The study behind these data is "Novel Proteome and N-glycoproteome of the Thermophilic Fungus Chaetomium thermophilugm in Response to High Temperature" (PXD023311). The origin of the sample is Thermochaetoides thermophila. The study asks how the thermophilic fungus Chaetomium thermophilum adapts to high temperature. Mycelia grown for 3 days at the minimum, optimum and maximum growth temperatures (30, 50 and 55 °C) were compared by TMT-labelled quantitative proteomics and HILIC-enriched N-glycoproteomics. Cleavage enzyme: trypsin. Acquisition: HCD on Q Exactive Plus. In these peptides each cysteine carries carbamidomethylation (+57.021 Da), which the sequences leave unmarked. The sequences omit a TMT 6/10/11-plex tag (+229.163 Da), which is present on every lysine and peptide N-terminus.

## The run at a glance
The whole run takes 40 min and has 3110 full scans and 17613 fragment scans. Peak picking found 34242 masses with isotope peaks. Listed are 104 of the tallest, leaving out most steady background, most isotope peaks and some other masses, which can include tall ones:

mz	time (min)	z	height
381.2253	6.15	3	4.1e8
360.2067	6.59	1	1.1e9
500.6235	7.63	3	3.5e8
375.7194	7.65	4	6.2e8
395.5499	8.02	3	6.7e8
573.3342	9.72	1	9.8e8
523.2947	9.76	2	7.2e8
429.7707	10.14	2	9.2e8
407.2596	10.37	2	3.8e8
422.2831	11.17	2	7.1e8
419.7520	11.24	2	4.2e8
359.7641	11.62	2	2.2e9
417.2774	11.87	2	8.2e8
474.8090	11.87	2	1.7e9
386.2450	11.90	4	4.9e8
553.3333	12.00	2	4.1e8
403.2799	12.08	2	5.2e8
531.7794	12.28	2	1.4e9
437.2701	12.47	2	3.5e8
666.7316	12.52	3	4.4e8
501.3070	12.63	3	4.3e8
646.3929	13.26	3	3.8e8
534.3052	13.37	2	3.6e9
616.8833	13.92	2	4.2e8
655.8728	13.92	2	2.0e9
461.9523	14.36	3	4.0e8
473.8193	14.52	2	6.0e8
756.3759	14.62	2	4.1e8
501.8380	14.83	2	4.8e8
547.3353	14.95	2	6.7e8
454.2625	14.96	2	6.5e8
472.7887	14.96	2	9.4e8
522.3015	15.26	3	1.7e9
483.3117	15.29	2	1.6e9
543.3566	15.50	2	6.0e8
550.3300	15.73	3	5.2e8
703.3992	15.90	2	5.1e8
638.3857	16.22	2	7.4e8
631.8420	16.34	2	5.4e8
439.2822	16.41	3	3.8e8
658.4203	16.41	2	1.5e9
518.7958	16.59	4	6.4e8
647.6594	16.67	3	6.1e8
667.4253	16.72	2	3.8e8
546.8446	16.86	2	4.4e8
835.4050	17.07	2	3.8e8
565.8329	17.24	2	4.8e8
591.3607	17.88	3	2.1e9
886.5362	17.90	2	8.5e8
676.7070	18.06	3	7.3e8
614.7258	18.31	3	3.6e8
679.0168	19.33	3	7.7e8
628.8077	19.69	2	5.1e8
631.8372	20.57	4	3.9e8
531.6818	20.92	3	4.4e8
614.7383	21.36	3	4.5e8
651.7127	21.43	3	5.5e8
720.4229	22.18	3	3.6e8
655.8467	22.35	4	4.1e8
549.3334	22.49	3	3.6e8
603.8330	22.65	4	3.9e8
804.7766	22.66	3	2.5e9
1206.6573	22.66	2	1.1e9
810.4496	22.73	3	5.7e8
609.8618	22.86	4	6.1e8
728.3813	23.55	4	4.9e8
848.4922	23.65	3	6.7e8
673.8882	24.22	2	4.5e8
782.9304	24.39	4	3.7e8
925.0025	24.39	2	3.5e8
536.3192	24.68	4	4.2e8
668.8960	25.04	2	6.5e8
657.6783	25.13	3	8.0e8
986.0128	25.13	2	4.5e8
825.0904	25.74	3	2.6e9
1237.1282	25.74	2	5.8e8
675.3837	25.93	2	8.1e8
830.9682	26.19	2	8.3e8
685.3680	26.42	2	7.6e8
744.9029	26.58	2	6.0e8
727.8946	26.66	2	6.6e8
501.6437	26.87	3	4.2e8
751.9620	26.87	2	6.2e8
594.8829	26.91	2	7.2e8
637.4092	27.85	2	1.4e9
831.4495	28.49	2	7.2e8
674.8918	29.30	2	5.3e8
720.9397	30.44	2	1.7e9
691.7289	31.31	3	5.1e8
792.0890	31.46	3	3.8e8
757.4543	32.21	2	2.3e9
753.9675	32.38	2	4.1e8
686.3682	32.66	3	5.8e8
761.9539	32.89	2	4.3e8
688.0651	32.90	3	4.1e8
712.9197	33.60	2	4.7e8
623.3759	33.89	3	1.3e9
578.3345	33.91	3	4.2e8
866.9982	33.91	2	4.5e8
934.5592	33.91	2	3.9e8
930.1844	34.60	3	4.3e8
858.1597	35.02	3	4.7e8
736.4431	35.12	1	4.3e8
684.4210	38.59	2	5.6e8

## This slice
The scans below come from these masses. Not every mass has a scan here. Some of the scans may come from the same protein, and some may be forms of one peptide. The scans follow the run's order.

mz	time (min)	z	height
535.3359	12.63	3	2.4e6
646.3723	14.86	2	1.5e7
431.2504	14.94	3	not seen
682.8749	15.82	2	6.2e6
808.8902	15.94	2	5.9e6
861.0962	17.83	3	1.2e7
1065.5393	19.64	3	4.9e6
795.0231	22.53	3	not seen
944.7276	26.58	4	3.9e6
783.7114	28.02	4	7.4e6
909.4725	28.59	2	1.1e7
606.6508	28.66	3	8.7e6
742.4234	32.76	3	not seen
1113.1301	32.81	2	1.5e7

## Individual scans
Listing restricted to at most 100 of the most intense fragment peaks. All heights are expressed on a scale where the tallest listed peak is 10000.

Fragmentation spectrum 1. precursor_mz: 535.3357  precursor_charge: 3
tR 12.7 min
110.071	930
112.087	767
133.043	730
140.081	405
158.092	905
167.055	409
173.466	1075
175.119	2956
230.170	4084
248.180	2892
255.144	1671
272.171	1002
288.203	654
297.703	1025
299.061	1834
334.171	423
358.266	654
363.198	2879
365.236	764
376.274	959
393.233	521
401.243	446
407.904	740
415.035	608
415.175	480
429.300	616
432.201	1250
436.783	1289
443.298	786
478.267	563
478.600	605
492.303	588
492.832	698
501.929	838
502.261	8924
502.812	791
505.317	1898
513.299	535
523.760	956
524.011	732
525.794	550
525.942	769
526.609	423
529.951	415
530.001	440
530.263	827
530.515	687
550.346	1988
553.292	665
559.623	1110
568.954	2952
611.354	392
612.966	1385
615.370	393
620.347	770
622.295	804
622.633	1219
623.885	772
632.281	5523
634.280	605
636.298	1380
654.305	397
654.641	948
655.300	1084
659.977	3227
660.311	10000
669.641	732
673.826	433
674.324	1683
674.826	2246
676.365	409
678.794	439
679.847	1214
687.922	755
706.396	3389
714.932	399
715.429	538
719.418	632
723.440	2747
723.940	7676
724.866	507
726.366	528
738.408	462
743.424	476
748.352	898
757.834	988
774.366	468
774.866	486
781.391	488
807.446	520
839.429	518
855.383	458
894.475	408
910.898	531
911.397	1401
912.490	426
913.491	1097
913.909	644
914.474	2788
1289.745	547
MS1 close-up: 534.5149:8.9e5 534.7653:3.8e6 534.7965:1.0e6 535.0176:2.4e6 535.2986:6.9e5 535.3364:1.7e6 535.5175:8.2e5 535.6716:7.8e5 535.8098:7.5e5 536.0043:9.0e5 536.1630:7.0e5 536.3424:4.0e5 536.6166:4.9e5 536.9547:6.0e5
Annotation: {"y1": 376.27, "y2": 505.32, "y3": 620.35, "y4": 719.42, "y7++": 623.89, "b4++": 443.30, "b5++": 492.83, "b6++": 550.35, "y1-H2O": 358.27, "intact tag": 230.17}
ID: QKGLVDEK
Match confidence: 60%
Other possibilities: something else (40%)
Probable second peptide in the scan: YVVDTSR (2+, m/z 534.80): y1 175.12, y3 363.20, b2 492.30, y6 676.37, b4 706.40, b5 807.45, b6 894.48

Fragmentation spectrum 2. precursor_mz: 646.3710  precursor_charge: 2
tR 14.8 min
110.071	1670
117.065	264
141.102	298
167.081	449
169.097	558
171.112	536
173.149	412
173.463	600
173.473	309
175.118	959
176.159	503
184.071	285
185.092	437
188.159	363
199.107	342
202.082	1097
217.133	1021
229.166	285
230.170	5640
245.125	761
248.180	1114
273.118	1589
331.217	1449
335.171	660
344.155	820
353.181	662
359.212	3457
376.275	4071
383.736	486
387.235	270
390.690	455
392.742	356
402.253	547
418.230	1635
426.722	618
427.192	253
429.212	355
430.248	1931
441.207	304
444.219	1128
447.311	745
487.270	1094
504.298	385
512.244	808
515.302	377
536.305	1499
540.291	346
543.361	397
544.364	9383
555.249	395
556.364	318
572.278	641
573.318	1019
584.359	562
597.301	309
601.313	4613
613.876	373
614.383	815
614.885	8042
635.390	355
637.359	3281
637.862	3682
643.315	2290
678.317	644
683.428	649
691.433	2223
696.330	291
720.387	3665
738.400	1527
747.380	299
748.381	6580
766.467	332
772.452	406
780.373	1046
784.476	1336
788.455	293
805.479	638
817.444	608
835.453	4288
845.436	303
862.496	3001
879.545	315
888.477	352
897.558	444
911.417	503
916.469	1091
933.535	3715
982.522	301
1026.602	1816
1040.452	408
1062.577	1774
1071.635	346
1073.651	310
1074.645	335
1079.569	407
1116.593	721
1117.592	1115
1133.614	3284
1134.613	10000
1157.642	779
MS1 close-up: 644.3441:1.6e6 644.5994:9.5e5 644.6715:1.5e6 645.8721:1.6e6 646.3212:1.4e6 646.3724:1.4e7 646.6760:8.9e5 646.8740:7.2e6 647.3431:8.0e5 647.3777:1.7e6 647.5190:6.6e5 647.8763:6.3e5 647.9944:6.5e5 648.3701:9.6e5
Annotation: {"y1": 376.28, "y2": 447.31, "y3": 544.36, "y4": 691.43, "y5": 805.48, "y6": 862.50, "y7": 933.54, "b1": 359.21, "b2": 430.25, "b3": 487.27, "b4": 601.31, "b5": 748.38, "b6": 845.44, "b7": 916.47, "y5-NH3": 788.46, "a1": 331.22, "a2": 402.25, "a4": 573.32, "a5": 720.39, "a6": 817.44, "a7": 888.48, "parent-NH3++": 637.86, "intact tag": 230.17}
ID: EAGNFPAK
Match confidence: 99%

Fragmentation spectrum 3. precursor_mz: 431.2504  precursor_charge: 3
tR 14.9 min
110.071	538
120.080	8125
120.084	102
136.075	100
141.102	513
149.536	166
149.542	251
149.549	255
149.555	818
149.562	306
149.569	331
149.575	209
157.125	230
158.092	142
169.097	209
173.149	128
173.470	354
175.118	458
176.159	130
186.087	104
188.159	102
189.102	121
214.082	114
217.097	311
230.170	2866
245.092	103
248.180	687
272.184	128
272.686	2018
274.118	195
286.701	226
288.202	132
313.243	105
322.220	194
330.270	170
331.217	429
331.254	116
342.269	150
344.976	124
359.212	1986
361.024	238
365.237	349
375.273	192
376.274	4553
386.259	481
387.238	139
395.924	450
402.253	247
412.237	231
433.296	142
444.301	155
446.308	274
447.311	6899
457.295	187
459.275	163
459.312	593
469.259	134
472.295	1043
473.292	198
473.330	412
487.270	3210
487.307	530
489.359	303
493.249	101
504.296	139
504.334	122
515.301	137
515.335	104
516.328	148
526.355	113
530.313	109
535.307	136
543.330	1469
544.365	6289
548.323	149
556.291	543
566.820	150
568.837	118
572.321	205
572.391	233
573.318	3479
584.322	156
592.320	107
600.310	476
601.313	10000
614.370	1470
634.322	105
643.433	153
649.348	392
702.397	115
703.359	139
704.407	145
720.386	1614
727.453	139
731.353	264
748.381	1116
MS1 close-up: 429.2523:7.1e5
The same neutral mass as scan 2, at another charge and at about the same time. Recurring here: scan 2's b1, b3, b4, b5, y1, y2 and y3.
Annotation: {"y1": 376.27, "y2": 447.31, "y3": 544.37, "y3++": 272.69, "b1": 359.21, "b3": 487.27, "b4": 601.31, "b5": 748.38, "y3-H2O": 526.36, "b2-H2O": 412.24, "b3-H2O": 469.26, "b5-NH3": 731.35, "a1": 331.22, "a2": 402.25, "a3": 459.28, "a4": 573.32, "a5": 720.39, "int. PA-CO": 141.10, "int. PA": 169.10, "immonium F": 120.08, "intact tag": 230.17}
ID: EAGNFPAK
Match confidence: 98%

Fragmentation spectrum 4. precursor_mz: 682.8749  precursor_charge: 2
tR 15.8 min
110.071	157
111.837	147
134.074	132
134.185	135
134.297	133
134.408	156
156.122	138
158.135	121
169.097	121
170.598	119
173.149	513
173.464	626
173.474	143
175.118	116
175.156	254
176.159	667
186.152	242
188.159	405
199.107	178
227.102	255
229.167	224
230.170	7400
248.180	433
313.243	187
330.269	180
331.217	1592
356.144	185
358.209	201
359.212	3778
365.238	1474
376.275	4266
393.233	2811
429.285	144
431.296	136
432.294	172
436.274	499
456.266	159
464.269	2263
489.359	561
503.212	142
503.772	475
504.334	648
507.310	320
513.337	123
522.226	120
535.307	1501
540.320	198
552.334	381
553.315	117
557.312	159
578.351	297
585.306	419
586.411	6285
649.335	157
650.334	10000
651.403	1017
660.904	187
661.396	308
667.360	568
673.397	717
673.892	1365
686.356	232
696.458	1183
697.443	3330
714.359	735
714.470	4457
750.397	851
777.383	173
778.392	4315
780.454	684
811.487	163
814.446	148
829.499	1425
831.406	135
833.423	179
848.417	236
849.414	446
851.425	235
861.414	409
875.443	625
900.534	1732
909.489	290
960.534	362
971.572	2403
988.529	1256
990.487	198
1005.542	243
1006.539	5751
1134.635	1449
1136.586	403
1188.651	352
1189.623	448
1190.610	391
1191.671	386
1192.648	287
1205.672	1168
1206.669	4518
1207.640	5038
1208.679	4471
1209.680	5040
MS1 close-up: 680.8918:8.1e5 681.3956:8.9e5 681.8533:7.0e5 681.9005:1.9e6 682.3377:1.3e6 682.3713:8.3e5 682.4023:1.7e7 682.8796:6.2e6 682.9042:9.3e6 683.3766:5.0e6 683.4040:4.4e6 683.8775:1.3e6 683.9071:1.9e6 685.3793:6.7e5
Annotation: {"y1": 376.28, "y2": 504.33, "y3": 651.40, "y5": 909.49, "y6": 1006.54, "y6++": 503.77, "b1": 359.21, "b2": 456.27, "b3": 585.31, "b5": 861.41, "y6-H2O": 988.53, "a1": 331.22, "a3": 557.31, "a5": 833.42, "intact tag": 230.17}
ID: EPEEFQK
Match confidence: 98%

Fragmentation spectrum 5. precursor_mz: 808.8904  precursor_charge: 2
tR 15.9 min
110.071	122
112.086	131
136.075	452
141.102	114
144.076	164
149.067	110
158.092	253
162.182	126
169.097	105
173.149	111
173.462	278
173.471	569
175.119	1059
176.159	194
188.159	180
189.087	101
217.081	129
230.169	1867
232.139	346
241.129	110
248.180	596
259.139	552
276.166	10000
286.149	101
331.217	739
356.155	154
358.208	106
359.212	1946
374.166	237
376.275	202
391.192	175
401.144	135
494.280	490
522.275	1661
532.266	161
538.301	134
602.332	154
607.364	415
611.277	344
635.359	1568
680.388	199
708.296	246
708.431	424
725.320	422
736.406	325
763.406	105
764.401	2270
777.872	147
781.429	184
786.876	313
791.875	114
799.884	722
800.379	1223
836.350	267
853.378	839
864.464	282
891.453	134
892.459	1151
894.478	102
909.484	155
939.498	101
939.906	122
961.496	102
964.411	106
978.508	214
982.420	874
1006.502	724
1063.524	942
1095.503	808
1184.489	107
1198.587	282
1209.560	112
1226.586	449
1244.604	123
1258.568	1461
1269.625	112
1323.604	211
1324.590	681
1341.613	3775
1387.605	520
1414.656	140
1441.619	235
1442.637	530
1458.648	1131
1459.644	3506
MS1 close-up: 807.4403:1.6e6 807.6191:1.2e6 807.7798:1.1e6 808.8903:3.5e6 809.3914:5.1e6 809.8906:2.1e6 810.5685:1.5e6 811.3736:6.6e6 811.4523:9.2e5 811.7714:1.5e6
Annotation: {"y1": 175.12, "y2": 276.17, "y3": 391.19, "y5": 611.28, "y6": 725.32, "y7": 853.38, "y8": 982.42, "y9": 1095.50, "y10": 1258.57, "b1": 359.21, "b2": 522.28, "b3": 635.36, "b4": 764.40, "b5": 892.46, "b6": 1006.50, "b7": 1063.52, "b8": 1226.59, "b9": 1341.61, "y1-NH3": 158.09, "y2-NH3": 259.14, "y3-NH3": 374.17, "y6-NH3": 708.30, "y7-NH3": 836.35, "y8-H2O": 964.41, "b8-NH3": 1209.56, "b9-H2O": 1323.60, "b9-NH3": 1324.59, "a1": 331.22, "a2": 494.28, "a3": 607.36, "a4": 736.41, "a5": 864.46, "a6": 978.51, "a8": 1198.59, "parent-H2O++": 799.88, "parent-NH3++": 800.38, "int. DT-CO": 189.09, "int. DT": 217.08, "immonium R-NH3": 112.09, "immonium Y": 136.08, "intact tag": 230.17}
ID: EYLEQNGYDTR
Match confidence: 99%

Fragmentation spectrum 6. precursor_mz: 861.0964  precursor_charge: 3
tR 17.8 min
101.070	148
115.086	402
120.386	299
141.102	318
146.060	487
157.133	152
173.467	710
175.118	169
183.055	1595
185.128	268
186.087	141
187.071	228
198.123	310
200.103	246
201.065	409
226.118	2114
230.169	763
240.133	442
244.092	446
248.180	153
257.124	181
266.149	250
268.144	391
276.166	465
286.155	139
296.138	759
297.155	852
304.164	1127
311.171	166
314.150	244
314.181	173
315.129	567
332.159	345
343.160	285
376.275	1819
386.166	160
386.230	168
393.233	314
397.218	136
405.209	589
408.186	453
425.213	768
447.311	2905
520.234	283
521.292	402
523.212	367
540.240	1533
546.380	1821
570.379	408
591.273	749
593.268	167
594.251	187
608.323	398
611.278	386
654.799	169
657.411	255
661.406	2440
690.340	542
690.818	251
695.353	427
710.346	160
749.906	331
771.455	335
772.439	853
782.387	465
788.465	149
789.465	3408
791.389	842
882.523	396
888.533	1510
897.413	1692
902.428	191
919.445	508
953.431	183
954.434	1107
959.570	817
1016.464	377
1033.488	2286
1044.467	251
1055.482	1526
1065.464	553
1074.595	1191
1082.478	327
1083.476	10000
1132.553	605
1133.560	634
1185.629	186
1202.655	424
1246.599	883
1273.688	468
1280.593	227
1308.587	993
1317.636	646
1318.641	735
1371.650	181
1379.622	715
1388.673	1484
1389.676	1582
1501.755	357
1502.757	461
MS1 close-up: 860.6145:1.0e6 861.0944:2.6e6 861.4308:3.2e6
Annotation: {"y1": 376.28, "y2": 447.31, "y3": 546.38, "y4": 661.41, "y5": 789.47, "y6": 888.53, "y7": 959.57, "y8": 1074.60, "y9": 1202.66, "y10": 1273.69, "y12++": 749.91, "b1": 393.23, "b2": 521.29, "b3": 608.32, "b4": 695.35, "b5": 782.39, "b6": 897.41, "b7": 954.43, "b8": 1083.48, "b10": 1308.59, "b11": 1379.62, "y5-H2O": 771.46, "y5-NH3": 772.44, "y5-H2O++": 386.23, "y9-NH3": 1185.63, "b8-H2O": 1065.46, "a8": 1055.48, "a10": 1280.59, "int. GE": 187.07, "int. PQ-CO": 198.12, "int. QA": 200.10, "int. PQ": 226.12, "int. QD": 244.09, "int. PQA": 297.16, "int. AQD": 315.13, "int. VQD": 343.16, "int. AQDA": 386.17, "int. PQAQ": 425.21, "int. PQAQD": 540.24, "int. PQAQDA": 611.28, "immonium Q": 101.07, "intact tag": 230.17}
ID: YQSSSDGEPQAQDAVQDVAK
Match confidence: 99%

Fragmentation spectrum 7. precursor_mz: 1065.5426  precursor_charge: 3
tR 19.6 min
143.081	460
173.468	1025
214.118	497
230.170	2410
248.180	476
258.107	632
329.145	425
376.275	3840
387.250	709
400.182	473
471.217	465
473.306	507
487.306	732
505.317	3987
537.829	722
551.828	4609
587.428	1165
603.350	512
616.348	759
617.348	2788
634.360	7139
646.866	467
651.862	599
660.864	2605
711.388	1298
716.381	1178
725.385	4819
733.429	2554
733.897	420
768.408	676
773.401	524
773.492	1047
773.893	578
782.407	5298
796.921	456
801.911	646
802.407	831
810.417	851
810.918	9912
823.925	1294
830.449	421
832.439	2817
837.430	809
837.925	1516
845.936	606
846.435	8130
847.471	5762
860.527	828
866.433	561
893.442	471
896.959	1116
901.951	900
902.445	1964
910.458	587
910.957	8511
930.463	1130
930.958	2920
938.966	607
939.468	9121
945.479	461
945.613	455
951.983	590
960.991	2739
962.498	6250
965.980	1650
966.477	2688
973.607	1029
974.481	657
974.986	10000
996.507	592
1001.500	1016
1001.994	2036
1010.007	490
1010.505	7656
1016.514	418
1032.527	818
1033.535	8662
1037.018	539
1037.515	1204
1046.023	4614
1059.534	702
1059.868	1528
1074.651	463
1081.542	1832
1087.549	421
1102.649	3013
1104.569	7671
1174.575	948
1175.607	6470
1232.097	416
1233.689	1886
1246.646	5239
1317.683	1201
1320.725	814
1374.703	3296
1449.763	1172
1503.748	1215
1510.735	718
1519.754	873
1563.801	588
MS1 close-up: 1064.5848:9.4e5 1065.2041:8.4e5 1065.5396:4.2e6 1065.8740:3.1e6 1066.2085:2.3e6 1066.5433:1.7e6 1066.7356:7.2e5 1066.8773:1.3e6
Annotation: {"y1": 376.28, "y2": 505.32, "y3": 634.36, "y4": 733.43, "y5": 847.47, "y6": 962.50, "y7": 1033.54, "y8": 1104.57, "y9": 1175.61, "y10": 1246.65, "y11": 1317.68, "y12": 1374.70, "y13": 1503.75, "b1": 587.43, "b3": 773.49, "b3++": 387.25, "b4": 860.53, "b5": 973.61, "b5++": 487.31, "b6": 1102.65, "b6++": 551.83, "b7": 1233.69, "b7++": 617.35, "b8": 1320.73, "b8++": 660.86, "b9": 1449.76, "b9++": 725.39, "b10": 1563.80, "b10++": 782.41, "b11++": 810.92, "b12++": 846.44, "b13++": 910.96, "b14++": 939.47, "b15++": 974.99, "b16++": 1010.51, "b17++": 1046.02, "b18++": 1081.54, "b20++": 1174.58, "y3-H2O": 616.35, "y5-NH3": 830.45, "y6-NH3": 945.48, "y7-NH3": 1016.51, "y8-NH3": 1087.55, "b8-H2O++": 651.86, "b9-H2O++": 716.38, "b10-H2O++": 773.40, "b10-NH3++": 773.89, "b11-H2O++": 801.91, "b11-NH3++": 802.41, "b12-H2O++": 837.43, "b12-NH3++": 837.93, "b13-H2O++": 901.95, "b13-NH3++": 902.45, "b14-H2O++": 930.46, "b14-NH3++": 930.96, "b15-H2O++": 965.98, "b15-NH3++": 966.48, "b16-H2O++": 1001.50, "b16-NH3++": 1001.99, "b17-H2O++": 1037.02, "b17-NH3++": 1037.52, "a5": 945.61, "a6": 1074.65, "parent-H2O+++": 1059.53, "parent-NH3+++": 1059.87, "int. AA": 143.08, "int. NV": 214.12, "int. GAE": 258.11, "int. DNV": 329.15, "int. ADNV": 400.18, "intact tag": 230.17}
ID: KGESLEMSENGAEGAAAAADNVEEK
Match confidence: 99%

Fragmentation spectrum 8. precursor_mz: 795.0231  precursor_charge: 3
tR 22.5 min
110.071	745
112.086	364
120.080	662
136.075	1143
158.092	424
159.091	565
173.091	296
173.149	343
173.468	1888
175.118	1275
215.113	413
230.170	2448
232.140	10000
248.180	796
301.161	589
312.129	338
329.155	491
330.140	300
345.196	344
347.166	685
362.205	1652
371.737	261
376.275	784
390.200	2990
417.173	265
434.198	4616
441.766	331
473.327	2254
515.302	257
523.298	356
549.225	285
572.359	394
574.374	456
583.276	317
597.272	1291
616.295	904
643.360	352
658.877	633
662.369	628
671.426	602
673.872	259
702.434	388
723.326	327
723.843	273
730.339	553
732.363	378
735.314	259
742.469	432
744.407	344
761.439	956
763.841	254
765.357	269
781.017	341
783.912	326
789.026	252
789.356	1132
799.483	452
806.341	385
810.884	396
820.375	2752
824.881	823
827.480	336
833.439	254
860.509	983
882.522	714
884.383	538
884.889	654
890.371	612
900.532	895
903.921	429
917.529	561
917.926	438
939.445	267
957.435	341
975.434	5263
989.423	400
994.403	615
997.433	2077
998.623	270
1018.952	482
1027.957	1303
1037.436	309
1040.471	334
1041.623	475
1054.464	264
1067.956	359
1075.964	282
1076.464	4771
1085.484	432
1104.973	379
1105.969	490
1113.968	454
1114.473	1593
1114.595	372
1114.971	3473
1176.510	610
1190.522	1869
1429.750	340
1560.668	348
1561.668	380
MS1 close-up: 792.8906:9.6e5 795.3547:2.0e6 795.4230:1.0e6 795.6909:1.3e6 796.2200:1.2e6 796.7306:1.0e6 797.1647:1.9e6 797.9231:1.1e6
Annotation: {"y1": 175.12, "y2": 232.14, "y3": 347.17, "y4": 434.20, "y5": 549.23, "y7": 806.34, "y9": 994.40, "y11": 1190.52, "y15++": 884.38, "y17++": 997.43, "b1": 390.20, "b3": 616.30, "b4": 730.34, "b5": 890.37, "b6": 1037.44, "b7++": 597.27, "b10++": 723.84, "b11++": 789.36, "b12++": 824.88, "b13++": 917.93, "b14++": 975.43, "b15++": 1018.95, "b16++": 1076.46, "b17++": 1104.97, "y1-NH3": 158.09, "y2-NH3": 215.11, "y3-H2O": 329.16, "y3-NH3": 330.14, "y4-NH3": 417.17, "b7-NH3": 1176.51, "b16-NH3++": 1067.96, "a1": 362.21, "parent-H2O+++": 789.03, "immonium R-NH3": 112.09, "immonium F": 120.08, "immonium W": 159.09, "intact tag": 230.17, "y15++ M+1": 884.89}
ID: CPENCFRPVGMAWDSN[Deamidated]GR
Match confidence: 99%

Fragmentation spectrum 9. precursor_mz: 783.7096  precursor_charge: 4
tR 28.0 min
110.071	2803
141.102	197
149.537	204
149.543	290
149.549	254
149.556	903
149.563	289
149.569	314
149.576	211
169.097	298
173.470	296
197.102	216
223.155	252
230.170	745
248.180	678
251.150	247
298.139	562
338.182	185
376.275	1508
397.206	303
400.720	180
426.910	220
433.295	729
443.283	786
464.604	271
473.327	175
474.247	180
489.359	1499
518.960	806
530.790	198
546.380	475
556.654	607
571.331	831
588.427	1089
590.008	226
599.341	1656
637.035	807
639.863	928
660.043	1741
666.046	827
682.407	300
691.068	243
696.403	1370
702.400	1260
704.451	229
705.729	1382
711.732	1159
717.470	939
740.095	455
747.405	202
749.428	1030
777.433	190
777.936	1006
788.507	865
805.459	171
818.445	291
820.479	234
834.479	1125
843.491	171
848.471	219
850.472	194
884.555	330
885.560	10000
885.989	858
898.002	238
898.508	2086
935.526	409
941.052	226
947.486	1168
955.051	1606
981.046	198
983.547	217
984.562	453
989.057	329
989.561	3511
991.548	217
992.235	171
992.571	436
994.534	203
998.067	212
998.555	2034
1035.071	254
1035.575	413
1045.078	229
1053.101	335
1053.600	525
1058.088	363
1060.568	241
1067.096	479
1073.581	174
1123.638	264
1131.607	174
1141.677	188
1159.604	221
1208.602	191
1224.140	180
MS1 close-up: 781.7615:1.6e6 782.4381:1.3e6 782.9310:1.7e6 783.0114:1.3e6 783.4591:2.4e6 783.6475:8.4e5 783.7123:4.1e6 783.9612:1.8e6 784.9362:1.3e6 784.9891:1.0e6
Annotation: {"y1": 376.28, "y2": 489.36, "y3": 588.43, "y4": 717.47, "y5": 788.51, "y6": 885.56, "y16++": 1053.10, "y16+++": 702.40, "b3": 443.28, "b7++": 571.33, "b8++": 639.86, "b8+++": 426.91, "b9++": 696.40, "b9+++": 464.60, "b10++": 777.94, "b10+++": 518.96, "b11++": 834.48, "b11+++": 556.65, "b12++": 898.51, "b12+++": 599.34, "b13++": 955.05, "b13+++": 637.04, "b14+++": 666.05, "b15++": 1067.10, "b15+++": 711.73, "b16++": 1123.64, "b16+++": 749.43, "b18+++": 805.46, "b19+++": 848.47, "b14-H2O++": 989.56, "b15-H2O++": 1058.09, "int. PA-CO": 141.10, "int. PA": 169.10, "int. HI-CO": 223.16, "int. HI": 251.15, "int. PAE": 298.14, "int. LSH": 338.18, "int. PAEV": 397.21, "immonium H": 110.07, "intact tag": 230.17, "y16++ M+1": 1053.60}
ID: GVGPEKDHIYLQLSHLPAEVLK isolated at M+1
Match confidence: 99%

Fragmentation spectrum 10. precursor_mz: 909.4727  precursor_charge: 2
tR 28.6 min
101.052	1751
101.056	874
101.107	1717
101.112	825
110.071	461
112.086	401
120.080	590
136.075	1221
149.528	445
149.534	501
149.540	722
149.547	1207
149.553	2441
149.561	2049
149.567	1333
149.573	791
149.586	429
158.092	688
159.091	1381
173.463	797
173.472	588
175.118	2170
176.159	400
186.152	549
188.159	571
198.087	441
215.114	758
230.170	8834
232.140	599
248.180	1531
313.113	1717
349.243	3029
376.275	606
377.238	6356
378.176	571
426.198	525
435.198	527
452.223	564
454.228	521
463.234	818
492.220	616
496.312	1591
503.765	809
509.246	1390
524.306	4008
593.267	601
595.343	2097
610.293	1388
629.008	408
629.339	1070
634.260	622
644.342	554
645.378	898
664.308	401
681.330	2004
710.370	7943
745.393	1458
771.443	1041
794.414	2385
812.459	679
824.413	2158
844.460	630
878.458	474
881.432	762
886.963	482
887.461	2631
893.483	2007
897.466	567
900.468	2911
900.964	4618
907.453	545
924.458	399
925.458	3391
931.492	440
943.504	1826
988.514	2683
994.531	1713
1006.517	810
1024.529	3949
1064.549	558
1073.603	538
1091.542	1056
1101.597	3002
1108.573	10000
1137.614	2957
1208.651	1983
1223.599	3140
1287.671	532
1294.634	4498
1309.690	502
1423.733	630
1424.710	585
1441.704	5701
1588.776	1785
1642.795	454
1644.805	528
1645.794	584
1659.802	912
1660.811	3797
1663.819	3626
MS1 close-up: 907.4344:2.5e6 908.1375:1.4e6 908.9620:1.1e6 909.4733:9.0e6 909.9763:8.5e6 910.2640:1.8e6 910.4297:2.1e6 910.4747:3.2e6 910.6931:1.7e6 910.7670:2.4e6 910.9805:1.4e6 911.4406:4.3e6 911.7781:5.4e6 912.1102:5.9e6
Annotation: {"y1": 175.12, "y2": 232.14, "y4": 452.22, "y5": 509.25, "y6": 610.29, "y7": 681.33, "y8": 794.41, "y9": 893.48, "y10": 994.53, "y11": 1108.57, "y12": 1223.60, "y13": 1294.63, "y14": 1441.70, "b1": 377.24, "b2": 524.31, "b3": 595.34, "b4": 710.37, "b5": 824.41, "b6": 925.46, "b7": 1024.53, "b8": 1137.61, "b9": 1208.65, "b10": 1309.69, "b12": 1423.73, "y1-NH3": 158.09, "y2-NH3": 215.11, "y3-NH3": 378.18, "y4-NH3": 435.20, "y5-NH3": 492.22, "y6-NH3": 593.27, "y7-NH3": 664.31, "y11-NH3": 1091.54, "b6-H2O": 907.45, "b7-H2O": 1006.52, "a1": 349.24, "a2": 496.31, "a6": 897.47, "parent-H2O++": 900.47, "parent-NH3++": 900.96, "immonium R-NH3": 112.09, "immonium F": 120.08, "immonium Y": 136.08, "intact tag": 230.17}
ID: FFAN[Deamidated]NTVLATGGYGR
Match confidence: 99%

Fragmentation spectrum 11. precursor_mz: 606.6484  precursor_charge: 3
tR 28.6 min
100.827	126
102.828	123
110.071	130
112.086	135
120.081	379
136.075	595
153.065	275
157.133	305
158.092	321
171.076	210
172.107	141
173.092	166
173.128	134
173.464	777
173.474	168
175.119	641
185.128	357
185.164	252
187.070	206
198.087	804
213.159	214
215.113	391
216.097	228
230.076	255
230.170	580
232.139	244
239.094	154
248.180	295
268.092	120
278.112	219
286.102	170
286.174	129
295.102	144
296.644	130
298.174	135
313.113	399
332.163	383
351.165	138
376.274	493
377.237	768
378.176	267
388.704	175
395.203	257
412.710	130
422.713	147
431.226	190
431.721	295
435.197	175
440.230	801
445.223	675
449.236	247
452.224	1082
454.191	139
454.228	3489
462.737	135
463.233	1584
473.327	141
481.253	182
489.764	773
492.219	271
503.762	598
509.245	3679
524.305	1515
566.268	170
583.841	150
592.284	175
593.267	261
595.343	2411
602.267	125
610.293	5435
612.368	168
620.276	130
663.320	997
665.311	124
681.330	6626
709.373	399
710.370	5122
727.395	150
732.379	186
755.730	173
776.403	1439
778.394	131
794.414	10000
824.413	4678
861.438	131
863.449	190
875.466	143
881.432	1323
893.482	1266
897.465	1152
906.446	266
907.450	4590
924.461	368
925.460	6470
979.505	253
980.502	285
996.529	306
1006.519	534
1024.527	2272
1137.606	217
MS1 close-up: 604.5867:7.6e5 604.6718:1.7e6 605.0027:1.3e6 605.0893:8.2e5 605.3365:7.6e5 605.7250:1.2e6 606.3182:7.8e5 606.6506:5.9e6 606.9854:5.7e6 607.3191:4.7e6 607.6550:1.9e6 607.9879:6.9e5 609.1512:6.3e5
The same neutral mass as scan 10, at another charge and at about the same time. Recurring here: that scan's y1, y2, y4, y5, y6, y7, y8 and y9.
Annotation: {"y1": 175.12, "y2": 232.14, "y3": 395.20, "y4": 452.22, "y5": 509.25, "y6": 610.29, "y7": 681.33, "y8": 794.41, "y9": 893.48, "b1": 377.24, "b2": 524.31, "b3": 595.34, "b4": 710.37, "b5": 824.41, "b6": 925.46, "b7": 1024.53, "b8": 1137.61, "y1-NH3": 158.09, "y2-NH3": 215.11, "y3-NH3": 378.18, "y4-NH3": 435.20, "y5-NH3": 492.22, "y6-H2O": 592.28, "y6-NH3": 593.27, "y6-H2O++": 296.64, "y7-H2O": 663.32, "y7-H2O++": 332.16, "y8-H2O": 776.40, "y8-H2O++": 388.70, "y9-H2O": 875.47, "b6-H2O": 907.45, "b7-H2O": 1006.52, "a6": 897.47, "a7": 996.53, "int. LA-CO": 157.13, "int. AT": 173.09, "int. LA": 185.13, "int. VL-CO": 185.16, "int. AN[Deamidated]": 187.07, "int. NT-H2O": 198.09, "int. VL": 213.16, "int. NT": 216.10, "int. N[Deamidated]N": 230.08, "int. GGY": 278.11, "int. LAT": 286.17, "immonium R-NH3": 112.09, "immonium F": 120.08, "immonium Y": 136.08, "intact tag": 230.17}
ID: FFAN[Deamidated]NTVLATGGYGR
Match confidence: 98%

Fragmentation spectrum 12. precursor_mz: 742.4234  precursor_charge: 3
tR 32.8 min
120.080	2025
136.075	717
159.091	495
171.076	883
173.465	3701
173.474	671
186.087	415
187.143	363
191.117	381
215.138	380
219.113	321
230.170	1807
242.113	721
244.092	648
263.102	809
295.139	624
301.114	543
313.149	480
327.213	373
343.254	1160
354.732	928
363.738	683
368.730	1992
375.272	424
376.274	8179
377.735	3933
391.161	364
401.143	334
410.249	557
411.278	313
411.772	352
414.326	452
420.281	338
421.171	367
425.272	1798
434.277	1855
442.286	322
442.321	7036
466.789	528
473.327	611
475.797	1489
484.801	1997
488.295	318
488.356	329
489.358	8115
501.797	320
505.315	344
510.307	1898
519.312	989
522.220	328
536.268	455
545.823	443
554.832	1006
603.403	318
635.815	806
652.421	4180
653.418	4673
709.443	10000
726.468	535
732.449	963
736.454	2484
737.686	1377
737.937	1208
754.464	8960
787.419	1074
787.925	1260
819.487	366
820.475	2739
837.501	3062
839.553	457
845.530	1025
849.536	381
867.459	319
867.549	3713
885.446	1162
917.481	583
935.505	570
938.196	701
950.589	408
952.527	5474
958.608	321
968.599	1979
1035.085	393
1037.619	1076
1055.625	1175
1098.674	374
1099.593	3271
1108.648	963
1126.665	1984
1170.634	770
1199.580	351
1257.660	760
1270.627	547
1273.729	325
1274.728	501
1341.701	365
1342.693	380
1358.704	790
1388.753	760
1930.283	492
Annotation: {"y1": 376.27, "y2": 489.36, "y3": 652.42, "y4": 709.44, "y5": 837.50, "y6": 952.53, "y7": 1099.59, "y8": 1170.63, "y9": 1257.66, "y10": 1358.70, "b1": 343.25, "b2": 442.32, "b4": 653.42, "b5": 754.46, "b6": 867.55, "b7": 968.60, "b8": 1055.63, "b9": 1126.67, "b10": 1273.73, "b11": 1388.75, "y5-NH3": 820.48, "y6-NH3": 935.51, "b5-H2O": 736.45, "b6-H2O": 849.54, "b7-H2O": 950.59, "b8-H2O": 1037.62, "b9-H2O": 1108.65, "a2": 414.33, "a5": 726.47, "a6": 839.55, "a9": 1098.67, "int. QG": 186.09, "int. TL-CO": 187.14, "int. AF-CO": 191.12, "int. TL": 215.14, "int. AF": 219.11, "int. DQ": 244.09, "int. FD": 263.10, "int. PNT-H2O": 295.14, "int. DQG": 301.11, "int. PNT": 313.15, "int. FDQ": 391.16, "int. SAFD": 421.17, "immonium F": 120.08, "immonium Y": 136.08, "intact tag": 230.17, "b10 M+1": 1274.73}
ID: LVPNTLTSAFDQGYLK
Match confidence: 99%

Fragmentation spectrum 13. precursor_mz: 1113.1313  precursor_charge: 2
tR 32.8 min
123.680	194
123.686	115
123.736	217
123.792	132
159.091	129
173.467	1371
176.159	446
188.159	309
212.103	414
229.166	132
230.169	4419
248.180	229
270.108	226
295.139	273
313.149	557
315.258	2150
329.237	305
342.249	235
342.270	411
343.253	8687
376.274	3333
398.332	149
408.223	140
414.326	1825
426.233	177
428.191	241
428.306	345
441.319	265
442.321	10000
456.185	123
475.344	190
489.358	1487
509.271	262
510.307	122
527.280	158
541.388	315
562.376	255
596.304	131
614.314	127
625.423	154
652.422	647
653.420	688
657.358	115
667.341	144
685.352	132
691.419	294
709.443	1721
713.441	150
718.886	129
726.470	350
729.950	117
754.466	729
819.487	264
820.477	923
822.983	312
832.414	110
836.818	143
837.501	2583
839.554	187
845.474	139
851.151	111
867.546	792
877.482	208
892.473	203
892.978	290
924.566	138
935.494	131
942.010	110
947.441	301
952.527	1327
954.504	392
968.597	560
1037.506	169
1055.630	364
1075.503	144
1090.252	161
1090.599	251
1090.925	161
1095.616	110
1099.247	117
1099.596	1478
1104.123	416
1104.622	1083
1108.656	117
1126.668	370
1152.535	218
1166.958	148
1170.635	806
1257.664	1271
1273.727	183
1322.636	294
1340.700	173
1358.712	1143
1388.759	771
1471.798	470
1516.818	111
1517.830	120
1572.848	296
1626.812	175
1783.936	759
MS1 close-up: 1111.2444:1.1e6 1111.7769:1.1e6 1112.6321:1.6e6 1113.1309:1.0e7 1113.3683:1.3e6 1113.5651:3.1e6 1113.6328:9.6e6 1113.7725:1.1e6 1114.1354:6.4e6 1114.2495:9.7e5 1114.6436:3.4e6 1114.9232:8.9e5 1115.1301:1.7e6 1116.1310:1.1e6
The same neutral mass as scan 12, in a different charge state and at about the same time. Recurring here: that scan's y3, y4, y5, y6, y7, y8, y9 and y10.
Annotation: {"y1": 376.27, "y2": 489.36, "y3": 652.42, "y4": 709.44, "y5": 837.50, "y6": 952.53, "y7": 1099.60, "y8": 1170.64, "y9": 1257.66, "y10": 1358.71, "y11": 1471.80, "y12": 1572.85, "y14": 1783.94, "y14++": 892.47, "y15++": 942.01, "b1": 343.25, "b2": 442.32, "b4": 653.42, "b5": 754.47, "b6": 867.55, "b7": 968.60, "b8": 1055.63, "b9": 1126.67, "b10": 1273.73, "b11": 1388.76, "b12": 1516.82, "y5-NH3": 820.48, "y6-NH3": 935.49, "y10-H2O": 1340.70, "b9-H2O": 1108.66, "a1": 315.26, "a2": 414.33, "a4": 625.42, "a5": 726.47, "a6": 839.55, "parent-H2O++": 1104.12, "parent-NH3++": 1104.62, "int. PN": 212.10, "int. PNT-H2O": 295.14, "int. PNT": 313.15, "int. PNTL": 426.23, "int. PNTLT": 527.28, "int. PNTLTS": 614.31, "intact tag": 230.17, "y14++ M+1": 892.98, "b12 M+1": 1517.83}
ID: LVPNTLTSAFDQGYLK
Match confidence: 99%

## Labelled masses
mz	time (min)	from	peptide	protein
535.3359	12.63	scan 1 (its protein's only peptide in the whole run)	QKGLVDEK (uncertain)	Fatty acid hydroxylase domain-containing protein (G0S343), if the peptide is right (rests on one peptide)
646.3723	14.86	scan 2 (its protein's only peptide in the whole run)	EAGNFPAK	Cytochrome c oxidase subunit (G0RZE0) (rests on one peptide)
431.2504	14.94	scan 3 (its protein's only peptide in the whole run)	EAGNFPAK	Cytochrome c oxidase subunit (G0RZE0) (rests on one peptide)
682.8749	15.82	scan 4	EPEEFQK	Major facilitator superfamily (MFS) profile domain-containing protein (G0SAI7)
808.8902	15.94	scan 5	EYLEQNGYDTR	Major facilitator superfamily (MFS) profile domain-containing protein (G0SAI7)
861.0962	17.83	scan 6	YQSSSDGEPQAQDAVQDVAK	Major facilitator superfamily (MFS) profile domain-containing protein (G0SAI7)
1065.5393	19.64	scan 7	KGESLEMSENGAEGAAAAADNVEEK	Major facilitator superfamily (MFS) profile domain-containing protein (G0SAI7)
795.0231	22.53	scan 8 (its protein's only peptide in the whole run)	CPENCFRPVGMAWDSN[Deamidated]GR	Pyrroloquinoline quinone-dependent pyranose dehydrogenase beta-propeller domain-containing protein (G0SEP0) (rests on one peptide)
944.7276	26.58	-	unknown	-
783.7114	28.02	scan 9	GVGPEKDHIYLQLSHLPAEVLK isolated at M+1	Succinate dehydrogenase [ubiquinone] flavoprotein subunit, mitochondrial (G0SCP6)
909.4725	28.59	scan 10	FFAN[Deamidated]NTVLATGGYGR	Succinate dehydrogenase [ubiquinone] flavoprotein subunit, mitochondrial (G0SCP6)
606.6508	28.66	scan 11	FFAN[Deamidated]NTVLATGGYGR	Succinate dehydrogenase [ubiquinone] flavoprotein subunit, mitochondrial (G0SCP6)
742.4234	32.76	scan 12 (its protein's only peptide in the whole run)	LVPNTLTSAFDQGYLK	cellulase (G0SC45) (rests on one peptide)
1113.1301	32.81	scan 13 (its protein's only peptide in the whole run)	LVPNTLTSAFDQGYLK	cellulase (G0SC45) (rests on one peptide)

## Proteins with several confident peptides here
- Scans 4, 5, 6 and 7: 4 peptides of Major facilitator superfamily (MFS) profile domain-containing protein (CTHT_0042430, G0SAI7, Chaetomium thermophilum). These scans cover residues 8-27, 250-256, 485-495 and 501-525 of its 527 residues.
- Scans 9, 10 and 11: 2 peptides of Succinate dehydrogenase [ubiquinone] flavoprotein subunit, mitochondrial (CTHT_0057970, G0SCP6, Chaetomium thermophilum). These scans cover residues 248-262 and 357-378 of its 649 residues.